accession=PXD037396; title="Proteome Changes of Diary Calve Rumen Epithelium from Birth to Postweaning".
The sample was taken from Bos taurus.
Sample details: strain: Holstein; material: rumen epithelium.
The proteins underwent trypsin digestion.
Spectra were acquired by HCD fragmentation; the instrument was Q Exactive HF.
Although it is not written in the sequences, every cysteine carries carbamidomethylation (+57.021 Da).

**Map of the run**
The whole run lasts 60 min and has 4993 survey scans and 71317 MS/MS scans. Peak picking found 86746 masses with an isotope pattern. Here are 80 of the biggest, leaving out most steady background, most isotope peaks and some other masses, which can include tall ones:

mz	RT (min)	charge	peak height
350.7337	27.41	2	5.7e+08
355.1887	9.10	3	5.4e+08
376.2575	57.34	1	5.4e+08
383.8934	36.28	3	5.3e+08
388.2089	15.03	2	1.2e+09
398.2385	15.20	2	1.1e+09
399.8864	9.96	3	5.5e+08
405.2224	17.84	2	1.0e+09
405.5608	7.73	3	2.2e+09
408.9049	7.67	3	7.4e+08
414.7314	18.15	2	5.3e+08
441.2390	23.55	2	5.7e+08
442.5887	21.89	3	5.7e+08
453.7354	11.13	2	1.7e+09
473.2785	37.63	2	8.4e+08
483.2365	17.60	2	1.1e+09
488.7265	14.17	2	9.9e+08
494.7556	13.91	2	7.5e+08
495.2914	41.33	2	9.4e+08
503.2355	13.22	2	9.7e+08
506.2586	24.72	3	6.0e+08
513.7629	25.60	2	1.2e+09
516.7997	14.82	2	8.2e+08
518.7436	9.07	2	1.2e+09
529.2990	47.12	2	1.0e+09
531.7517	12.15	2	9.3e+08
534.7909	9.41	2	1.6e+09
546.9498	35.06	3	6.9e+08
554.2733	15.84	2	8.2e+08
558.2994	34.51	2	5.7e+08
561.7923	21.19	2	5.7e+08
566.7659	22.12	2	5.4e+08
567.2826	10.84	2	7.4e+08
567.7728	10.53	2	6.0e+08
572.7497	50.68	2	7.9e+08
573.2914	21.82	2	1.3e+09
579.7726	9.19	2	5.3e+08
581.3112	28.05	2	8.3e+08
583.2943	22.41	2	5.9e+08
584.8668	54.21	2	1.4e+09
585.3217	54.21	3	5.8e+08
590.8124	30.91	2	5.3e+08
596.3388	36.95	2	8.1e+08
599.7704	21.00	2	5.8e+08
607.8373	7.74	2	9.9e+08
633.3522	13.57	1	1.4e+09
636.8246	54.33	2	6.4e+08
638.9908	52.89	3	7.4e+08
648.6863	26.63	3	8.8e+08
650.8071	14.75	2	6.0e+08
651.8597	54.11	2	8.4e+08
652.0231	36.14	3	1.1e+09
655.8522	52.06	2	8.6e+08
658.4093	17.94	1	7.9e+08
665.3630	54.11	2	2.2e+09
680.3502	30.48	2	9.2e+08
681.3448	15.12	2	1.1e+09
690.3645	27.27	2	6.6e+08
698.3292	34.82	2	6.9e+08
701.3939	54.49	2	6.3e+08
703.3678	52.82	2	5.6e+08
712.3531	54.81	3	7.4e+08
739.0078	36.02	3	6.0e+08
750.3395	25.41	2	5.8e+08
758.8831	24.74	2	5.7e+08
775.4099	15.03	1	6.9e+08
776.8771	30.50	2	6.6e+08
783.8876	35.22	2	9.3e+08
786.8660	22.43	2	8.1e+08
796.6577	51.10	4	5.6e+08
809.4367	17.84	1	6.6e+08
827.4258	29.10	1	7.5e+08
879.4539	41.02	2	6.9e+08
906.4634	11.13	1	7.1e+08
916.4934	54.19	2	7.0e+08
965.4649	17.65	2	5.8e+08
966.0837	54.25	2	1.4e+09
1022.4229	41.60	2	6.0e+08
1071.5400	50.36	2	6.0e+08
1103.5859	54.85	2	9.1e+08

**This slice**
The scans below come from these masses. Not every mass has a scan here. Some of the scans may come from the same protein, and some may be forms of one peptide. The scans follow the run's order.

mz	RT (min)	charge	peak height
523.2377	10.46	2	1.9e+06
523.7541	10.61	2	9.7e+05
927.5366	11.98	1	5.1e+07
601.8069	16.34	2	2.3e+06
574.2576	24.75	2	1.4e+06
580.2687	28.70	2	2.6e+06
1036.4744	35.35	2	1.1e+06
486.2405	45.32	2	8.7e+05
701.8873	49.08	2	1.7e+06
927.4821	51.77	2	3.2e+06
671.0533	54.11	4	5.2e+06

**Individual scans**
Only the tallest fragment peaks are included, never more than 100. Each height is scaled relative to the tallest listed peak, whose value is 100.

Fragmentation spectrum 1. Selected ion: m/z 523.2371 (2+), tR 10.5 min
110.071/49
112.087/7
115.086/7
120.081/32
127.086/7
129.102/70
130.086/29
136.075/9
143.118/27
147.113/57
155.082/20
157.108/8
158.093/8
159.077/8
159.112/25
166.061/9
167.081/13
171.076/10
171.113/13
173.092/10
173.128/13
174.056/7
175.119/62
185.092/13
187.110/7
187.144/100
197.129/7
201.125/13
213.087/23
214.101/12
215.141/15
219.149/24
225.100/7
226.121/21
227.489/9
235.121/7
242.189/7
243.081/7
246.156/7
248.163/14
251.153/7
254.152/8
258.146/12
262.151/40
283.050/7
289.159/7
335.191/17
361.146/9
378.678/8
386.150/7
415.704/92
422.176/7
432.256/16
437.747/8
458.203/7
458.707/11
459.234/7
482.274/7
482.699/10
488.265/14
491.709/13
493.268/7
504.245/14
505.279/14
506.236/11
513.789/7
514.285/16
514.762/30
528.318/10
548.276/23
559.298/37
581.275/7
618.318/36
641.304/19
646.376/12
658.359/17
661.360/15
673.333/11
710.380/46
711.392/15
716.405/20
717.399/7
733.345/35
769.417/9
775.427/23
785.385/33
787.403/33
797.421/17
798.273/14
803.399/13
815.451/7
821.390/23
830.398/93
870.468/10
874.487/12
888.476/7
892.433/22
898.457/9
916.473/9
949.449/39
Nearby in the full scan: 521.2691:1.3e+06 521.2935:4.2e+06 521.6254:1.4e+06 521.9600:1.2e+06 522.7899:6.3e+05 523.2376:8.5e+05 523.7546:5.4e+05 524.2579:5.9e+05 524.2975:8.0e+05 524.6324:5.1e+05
Peptide candidates: {"(-17.03)-QM(+15.99)EVAQANR": "highly likely"}
Fragment annotation: 175.12 = y1 | 559.30 = y5 | 787.40 = y7 | 658.36 = y6 | 488.27 = y4 | 157.11 = y1-H2O | 158.09 = y1-NH3 | 112.09 = imm. R-NH3 | 289.16 = y2
Apparently also in the isolation window: RPEVLDSTK (2+), giving 147.11 = y1 | 335.19 = y3 | 482.27 = b4 | 710.38 = b6 | 898.46 = b8

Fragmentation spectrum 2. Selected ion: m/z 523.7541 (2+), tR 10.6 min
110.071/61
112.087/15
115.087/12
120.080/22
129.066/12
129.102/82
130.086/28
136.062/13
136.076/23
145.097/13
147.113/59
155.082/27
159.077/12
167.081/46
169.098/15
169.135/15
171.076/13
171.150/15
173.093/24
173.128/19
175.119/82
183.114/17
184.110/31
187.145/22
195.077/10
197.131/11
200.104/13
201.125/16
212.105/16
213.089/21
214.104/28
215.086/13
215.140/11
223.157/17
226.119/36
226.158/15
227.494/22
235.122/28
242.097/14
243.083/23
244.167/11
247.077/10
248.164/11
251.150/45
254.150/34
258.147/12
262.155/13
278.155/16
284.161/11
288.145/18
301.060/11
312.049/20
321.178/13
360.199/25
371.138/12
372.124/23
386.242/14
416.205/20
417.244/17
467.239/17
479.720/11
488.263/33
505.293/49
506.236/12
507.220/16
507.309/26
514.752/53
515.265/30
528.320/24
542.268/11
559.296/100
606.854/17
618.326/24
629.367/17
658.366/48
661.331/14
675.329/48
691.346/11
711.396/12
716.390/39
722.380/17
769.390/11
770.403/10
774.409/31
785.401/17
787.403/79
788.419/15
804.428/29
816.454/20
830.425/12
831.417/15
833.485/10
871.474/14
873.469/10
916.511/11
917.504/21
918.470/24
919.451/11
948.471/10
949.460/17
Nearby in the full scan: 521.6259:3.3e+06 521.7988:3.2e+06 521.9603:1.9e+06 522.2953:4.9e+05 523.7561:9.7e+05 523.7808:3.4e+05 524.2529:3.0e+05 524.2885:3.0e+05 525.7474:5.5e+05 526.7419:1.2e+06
Compared with scan 1, this peptide measures about 1.03 Da heavier. Shared peaks include that scan's y1, y4, y5, y6 and y7.
Peptide candidates: {"QMEVAQANR": "almost certain"}
Fragment annotation: 559.30 = y5 | 175.12 = y1 | 787.40 = y7 | 514.75 = p-H2O++ | 658.37 = y6 | 488.26 = y4 | 360.20 = y3 | 372.12 = b3-NH3 | 243.08 = b2-NH3 | 112.09 = imm. R-NH3 | 242.10 = b2-H2O | 321.18 = y6-NH3++ | 371.14 = b3-H2O | 769.39 = y7-H2O | 542.27 = y5-NH3

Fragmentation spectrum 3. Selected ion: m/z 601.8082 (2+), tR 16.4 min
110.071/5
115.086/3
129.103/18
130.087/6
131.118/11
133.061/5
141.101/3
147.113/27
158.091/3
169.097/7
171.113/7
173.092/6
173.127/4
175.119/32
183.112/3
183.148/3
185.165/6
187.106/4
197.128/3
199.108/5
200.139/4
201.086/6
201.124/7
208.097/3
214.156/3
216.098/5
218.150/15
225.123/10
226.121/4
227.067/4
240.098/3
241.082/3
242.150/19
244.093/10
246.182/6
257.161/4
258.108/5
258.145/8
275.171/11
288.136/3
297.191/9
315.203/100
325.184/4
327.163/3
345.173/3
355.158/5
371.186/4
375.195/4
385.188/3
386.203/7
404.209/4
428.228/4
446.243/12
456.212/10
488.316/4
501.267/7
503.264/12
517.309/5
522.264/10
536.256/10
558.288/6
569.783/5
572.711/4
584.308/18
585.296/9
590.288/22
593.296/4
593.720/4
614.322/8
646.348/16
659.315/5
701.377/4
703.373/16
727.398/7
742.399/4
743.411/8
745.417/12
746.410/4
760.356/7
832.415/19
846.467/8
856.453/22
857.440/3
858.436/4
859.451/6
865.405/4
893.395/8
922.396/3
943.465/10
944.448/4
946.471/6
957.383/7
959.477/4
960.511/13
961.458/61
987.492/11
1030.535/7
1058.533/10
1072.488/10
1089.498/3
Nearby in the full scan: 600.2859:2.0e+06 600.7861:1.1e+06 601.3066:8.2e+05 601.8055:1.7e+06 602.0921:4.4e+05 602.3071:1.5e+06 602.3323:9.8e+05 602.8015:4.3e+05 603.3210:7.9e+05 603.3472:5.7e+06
Peptide candidates: {"LQEELSQAER": "almost certain"}
Fragment annotation: 961.46 = y8 | 175.12 = y1 | 590.29 = y5 | 832.42 = y7 | 242.15 = b2 | 703.37 = y6 | 225.12 = b2-NH3 | 536.26 = y9-H2O++ | 1072.49 = y9-NH3 | 375.20 = y3 | 593.30 = p-NH3++ | 158.09 = y1-NH3 | 214.16 = a2

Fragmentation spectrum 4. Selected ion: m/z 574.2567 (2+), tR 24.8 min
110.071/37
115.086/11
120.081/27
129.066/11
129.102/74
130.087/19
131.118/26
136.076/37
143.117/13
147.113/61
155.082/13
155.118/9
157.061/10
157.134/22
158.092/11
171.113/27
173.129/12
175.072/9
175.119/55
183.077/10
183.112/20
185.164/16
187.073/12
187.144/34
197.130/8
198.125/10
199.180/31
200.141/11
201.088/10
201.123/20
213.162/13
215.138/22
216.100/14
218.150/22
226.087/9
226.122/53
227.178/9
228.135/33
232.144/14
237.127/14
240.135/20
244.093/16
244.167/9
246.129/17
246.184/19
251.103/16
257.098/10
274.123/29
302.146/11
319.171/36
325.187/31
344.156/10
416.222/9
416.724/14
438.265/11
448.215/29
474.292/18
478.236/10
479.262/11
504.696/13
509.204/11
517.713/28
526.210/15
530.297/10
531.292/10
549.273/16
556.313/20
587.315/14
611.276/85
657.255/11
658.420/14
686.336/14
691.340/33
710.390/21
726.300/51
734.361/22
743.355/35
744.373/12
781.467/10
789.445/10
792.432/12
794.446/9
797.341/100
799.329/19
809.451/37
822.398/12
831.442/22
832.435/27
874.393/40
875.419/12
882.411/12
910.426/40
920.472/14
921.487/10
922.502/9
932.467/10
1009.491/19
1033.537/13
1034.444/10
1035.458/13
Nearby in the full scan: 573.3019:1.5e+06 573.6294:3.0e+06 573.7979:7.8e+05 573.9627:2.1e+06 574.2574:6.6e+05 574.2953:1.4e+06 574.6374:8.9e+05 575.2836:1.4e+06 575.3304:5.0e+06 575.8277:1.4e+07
Peptide candidates: {"LCMGHAEMAK": "almost certain"}
Fragment annotation: 129.10 = y1-H2O | 147.11 = y1 | 874.39 = y8 | 110.07 = imm. H | 743.36 = y7 | 274.12 = b2 | 517.71 = y9++ | 218.15 = y2 | 201.12 = y2-NH3 | 130.09 = y1-NH3 | 799.33 = b7 | 246.13 = a2 | 549.27 = y5 | 686.34 = y6 | 200.14 = y2-H2O | 509.20 = y9-NH3++ | 478.24 = y4

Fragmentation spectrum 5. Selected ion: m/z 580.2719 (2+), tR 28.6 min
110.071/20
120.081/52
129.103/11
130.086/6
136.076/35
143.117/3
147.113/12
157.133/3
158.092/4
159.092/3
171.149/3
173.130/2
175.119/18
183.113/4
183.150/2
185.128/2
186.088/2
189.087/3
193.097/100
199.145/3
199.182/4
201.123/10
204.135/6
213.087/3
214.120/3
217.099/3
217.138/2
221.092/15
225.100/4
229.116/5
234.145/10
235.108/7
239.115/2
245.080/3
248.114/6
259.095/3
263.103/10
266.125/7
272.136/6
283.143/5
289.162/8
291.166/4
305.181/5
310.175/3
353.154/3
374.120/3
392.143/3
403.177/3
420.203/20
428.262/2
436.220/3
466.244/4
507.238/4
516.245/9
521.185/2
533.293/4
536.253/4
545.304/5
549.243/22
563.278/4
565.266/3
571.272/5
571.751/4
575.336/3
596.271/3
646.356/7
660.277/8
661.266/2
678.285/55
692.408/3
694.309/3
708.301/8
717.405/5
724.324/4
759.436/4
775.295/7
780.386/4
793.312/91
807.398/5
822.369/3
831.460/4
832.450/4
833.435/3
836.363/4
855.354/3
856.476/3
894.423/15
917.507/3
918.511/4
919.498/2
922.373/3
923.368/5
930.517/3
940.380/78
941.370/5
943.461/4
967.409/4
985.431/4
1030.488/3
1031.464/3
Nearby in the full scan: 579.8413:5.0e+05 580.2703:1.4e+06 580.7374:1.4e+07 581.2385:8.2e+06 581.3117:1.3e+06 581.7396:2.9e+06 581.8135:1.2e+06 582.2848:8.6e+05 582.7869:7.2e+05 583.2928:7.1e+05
Peptide candidates: {"GAHSLEEMASK": "highly likely"}
Fragment annotation: 110.07 = imm. H | 894.42 = y8 | 147.11 = y1 | 129.10 = y1-H2O | 234.15 = y2 | 516.25 = y9++ | 266.13 = b3 | 248.11 = b3-H2O | 130.09 = y1-NH3 | 305.18 = y3 | 571.27 = p-H2O++ | 807.40 = y7 | 507.24 = y9-H2O++ | 724.32 = b7 | 571.75 = p-NH3++ | 466.24 = b5 | 353.15 = b4 | 694.31 = y6 | 436.22 = y4 | 565.27 = y5 | 855.35 = b8

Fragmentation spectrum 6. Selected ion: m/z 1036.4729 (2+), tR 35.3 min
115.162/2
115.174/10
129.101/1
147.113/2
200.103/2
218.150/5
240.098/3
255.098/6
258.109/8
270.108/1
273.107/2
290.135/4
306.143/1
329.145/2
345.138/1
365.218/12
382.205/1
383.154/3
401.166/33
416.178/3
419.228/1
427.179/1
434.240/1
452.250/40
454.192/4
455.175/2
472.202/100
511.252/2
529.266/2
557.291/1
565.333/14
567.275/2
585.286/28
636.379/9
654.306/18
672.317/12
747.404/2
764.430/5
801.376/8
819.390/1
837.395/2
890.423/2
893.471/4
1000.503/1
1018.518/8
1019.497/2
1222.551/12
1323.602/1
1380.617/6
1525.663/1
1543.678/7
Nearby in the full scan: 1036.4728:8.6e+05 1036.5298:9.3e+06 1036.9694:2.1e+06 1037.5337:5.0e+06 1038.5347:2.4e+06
Peptide candidates: {"ASEQIYGTPSSNPYECLR": "highly likely"}
Fragment annotation: 1222.55 = y10 | 1543.68 = y13 | 1380.62 = y12 | 416.18 = b4 | 837.40 = y6 | 529.27 = b5 | 511.25 = b5-H2O | 1323.60 = y11 | 270.11 = b3-H2O | 819.39 = y6-H2O | 1525.66 = y13-H2O

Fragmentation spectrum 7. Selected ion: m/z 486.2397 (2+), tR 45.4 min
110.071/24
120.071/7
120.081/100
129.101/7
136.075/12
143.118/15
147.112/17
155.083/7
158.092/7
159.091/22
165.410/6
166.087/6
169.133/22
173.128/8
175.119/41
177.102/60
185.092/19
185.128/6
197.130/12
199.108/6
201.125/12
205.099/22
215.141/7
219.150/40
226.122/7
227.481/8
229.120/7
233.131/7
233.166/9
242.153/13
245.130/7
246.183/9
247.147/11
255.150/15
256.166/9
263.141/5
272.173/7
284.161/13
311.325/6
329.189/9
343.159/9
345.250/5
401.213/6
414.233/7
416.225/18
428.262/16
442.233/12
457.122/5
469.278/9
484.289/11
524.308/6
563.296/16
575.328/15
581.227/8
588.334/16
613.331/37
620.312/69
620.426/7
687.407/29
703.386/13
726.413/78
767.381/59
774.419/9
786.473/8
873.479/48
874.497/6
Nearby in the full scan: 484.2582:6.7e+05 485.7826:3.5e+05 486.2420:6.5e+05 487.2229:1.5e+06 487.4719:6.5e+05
Peptide candidates: {"GFFGFSGPR": "almost certain"}
Fragment annotation: 120.08 = imm. F | 620.31 = y6 | 177.10 = a2 | 767.38 = y7 | 175.12 = y1 | 205.10 = b2 | 416.23 = y4 | 563.30 = y5 | 255.15 = y2-NH3 | 329.19 = y3 | 272.17 = y2 | 158.09 = y1-NH3

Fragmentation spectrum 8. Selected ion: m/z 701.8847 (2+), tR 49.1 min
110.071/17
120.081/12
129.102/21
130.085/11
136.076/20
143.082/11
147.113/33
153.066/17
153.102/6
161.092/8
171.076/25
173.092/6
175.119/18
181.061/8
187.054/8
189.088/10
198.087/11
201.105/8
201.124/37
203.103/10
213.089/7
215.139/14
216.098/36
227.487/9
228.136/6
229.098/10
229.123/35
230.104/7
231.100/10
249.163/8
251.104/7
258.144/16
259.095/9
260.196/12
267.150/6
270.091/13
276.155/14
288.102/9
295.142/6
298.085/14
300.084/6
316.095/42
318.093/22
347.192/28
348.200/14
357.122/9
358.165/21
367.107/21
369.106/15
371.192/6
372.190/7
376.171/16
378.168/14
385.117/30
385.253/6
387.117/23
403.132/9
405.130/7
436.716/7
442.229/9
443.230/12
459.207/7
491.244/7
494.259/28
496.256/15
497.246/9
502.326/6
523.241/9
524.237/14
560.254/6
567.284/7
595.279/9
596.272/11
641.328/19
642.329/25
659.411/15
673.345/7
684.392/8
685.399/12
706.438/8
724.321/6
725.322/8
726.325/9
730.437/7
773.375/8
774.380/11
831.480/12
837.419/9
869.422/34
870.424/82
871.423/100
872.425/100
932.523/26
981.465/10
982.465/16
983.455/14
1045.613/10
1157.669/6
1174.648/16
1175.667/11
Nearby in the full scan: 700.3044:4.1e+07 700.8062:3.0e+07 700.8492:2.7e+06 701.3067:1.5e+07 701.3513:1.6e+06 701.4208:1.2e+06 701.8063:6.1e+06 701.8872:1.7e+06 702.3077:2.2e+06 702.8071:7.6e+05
Peptide candidates: {"VEELTTDLEILK": "highly likely"}
Fragment annotation: 201.12 = a2 | 229.12 = b2 | 147.11 = y1 | 932.52 = y8 | 358.17 = b3 | 129.10 = y1-H2O | 1174.65 = y10 | 260.20 = y2 | 831.48 = y7 | 130.09 = y1-NH3 | 1045.61 = y9 | 730.44 = y6 | 673.35 = b6 | 502.33 = y4

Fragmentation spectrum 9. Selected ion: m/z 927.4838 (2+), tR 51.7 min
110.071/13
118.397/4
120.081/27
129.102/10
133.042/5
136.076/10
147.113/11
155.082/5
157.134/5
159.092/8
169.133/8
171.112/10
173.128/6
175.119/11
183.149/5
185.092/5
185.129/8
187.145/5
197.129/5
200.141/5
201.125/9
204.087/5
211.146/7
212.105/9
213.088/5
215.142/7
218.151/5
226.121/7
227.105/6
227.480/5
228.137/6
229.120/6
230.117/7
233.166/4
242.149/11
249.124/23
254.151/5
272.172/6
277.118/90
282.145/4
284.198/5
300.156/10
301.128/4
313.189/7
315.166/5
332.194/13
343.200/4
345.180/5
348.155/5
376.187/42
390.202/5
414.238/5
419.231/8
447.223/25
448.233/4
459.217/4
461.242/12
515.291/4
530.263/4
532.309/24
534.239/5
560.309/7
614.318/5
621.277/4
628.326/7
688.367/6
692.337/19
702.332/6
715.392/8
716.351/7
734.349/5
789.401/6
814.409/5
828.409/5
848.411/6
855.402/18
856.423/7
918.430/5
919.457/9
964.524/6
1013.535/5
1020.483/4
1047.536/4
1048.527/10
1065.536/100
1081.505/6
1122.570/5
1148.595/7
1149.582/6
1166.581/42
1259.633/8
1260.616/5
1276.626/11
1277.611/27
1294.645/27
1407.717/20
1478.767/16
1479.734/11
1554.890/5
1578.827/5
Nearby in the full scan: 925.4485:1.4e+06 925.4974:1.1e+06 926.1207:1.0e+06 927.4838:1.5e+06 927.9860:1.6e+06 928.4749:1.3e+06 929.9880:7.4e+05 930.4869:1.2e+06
Peptide candidates: {"FEVALQTPLYCSLNAK": "highly likely"}
Fragment annotation: 1065.54 = y9 | 277.12 = b2 | 376.19 = b3 | 1166.58 = y10 | 120.08 = imm. F | 1277.61 = y11-NH3 | 1294.65 = y11 | 447.22 = b4 | 532.31 = y5 | 249.12 = a2 | 1407.72 = y12 | 692.34 = y6 | 855.40 = y7 | 1478.77 = y13 | 332.19 = y3 | 147.11 = y1 | 242.15 = int. LQ | 1276.63 = y11-H2O | 171.11 = int. VA | 136.08 = imm. Y | 300.16 = int. EVA | 129.10 = y1-H2O | 201.13 = y2-NH3 | 185.13 = int. AL | 419.23 = a4 | 560.31 = b5 | 313.19 = int. ALQ | 688.37 = b6 | 229.12 = int. EV | 414.24 = int. ALQT | 133.04 = imm. C(cam) | 157.13 = int. AL-CO | 284.20 = int. VAL | 200.14 = y2-H2O | 534.24 = int. PLYC | 734.35 = int. PLYCSL | 218.15 = y2 | 315.17 = y3-NH3 | 282.15 = int. EVA-H2O | 343.20 = int. LQT | 1047.54 = y9-H2O

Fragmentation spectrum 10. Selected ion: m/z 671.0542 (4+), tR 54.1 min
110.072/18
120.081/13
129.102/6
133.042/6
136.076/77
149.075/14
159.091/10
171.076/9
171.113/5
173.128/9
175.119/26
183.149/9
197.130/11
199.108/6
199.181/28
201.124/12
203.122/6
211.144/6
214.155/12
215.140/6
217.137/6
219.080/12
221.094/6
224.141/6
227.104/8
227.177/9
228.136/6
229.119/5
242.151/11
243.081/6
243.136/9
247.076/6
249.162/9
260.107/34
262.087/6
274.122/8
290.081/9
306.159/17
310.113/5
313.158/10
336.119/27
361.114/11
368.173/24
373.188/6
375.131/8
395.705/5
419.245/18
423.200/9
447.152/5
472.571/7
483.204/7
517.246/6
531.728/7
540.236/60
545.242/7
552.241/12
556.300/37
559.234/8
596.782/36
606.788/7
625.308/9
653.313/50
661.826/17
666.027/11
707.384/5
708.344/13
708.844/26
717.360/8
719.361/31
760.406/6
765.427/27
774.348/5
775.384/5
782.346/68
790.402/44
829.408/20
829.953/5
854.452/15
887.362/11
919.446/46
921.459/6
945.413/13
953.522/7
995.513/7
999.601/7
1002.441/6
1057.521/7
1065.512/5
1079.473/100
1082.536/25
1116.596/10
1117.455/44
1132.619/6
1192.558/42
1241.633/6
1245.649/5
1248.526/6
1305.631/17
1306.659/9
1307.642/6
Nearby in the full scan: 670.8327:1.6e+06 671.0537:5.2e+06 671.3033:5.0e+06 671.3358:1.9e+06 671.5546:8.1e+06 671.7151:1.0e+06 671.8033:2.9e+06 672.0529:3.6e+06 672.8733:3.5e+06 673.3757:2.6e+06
Peptide candidates: {"MVHN(+0.98)GIEYGDMQLICEAYHLMR": "almost certain"}
Fragment annotation: 1079.47 = y8 | 136.08 = imm. Y | 782.35 = b7 | 540.24 = y8++ | 653.31 = b6 | 919.45 = y7 | 1117.46 = b10 | 790.40 = y6 | 1192.56 = y9 | 556.30 = y4 | 596.78 = y9++ | 260.11 = int. MQ | 719.36 = y5 | 199.18 = int. LI-CO | 336.12 = int. YGD | 708.84 = y11-NH3++ | 175.12 = y1 | 368.17 = b3 | 419.25 = y3 | 110.07 = imm. H | 1305.63 = y10 | 306.16 = y2 | 708.34 = y11-H2O++ | 945.41 = b8 | 214.16 = int. QL-CO | 219.08 = int. DM-CO | 242.15 = int. QL | 361.11 = int. CEA | 290.08 = int. CE | 227.18 = int. LI | 625.31 = a6 | 423.20 = int. HN(+0.98)GI | 243.14 = int. IE | 717.36 = y11++ | 375.13 = int. DMQ | 274.12 = int. IC | 559.23 = b10++ | 531.73 = y8-NH3++ | 483.20 = b4 | 1248.53 = b11 | 203.12 = a2 | 247.08 = int. DM | 262.09 = int. CE-CO | 133.04 = imm. C(cam) | 215.14 = int. IE-CO | 373.19 = int. MQL | 1002.44 = b9 | 221.09 = int. YG | 310.11 = int. HN(+0.98)G | 774.35 = y12-NH3++ | 395.71 = y6++ | 171.11 = int. GI

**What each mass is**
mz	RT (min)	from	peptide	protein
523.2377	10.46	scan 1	(-17.03)-QM(+15.99)EVAQANR	DCTN1
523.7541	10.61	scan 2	QMEVAQANR	DCTN1
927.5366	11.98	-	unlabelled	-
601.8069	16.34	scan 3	LQEELSQAER	DCTN1
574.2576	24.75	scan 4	LCMGHAEMAK	PGD
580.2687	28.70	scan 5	GAHSLEEMASK	PGD
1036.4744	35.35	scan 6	ASEQIYGTPSSNPYECLR	DCTN1
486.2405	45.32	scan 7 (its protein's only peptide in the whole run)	GFFGFSGPR	HAX1 (rests on one peptide)
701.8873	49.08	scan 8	VEELTTDLEILK	DCTN1
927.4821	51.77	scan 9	FEVALQTPLYCSLNAK	CD109
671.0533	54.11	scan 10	MVHN(+0.98)GIEYGDMQLICEAYHLMR	PGD

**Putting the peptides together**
- Scans 1, 2, 3, 6 and 8: 4 peptides of Dynactin subunit 1 (DCTN1, A5PKJ3). These scans cover residues 295-306, 375-384, 538-546 and 836-853 of its 1239 residues.
- Scans 4, 5 and 10: 3 peptides of 6-phosphogluconate dehydrogenase, decarboxylating (PGD, A0A3S5ZPM3). These scans cover residues 130-140, 261-282 and 285-294 of its 559 residues.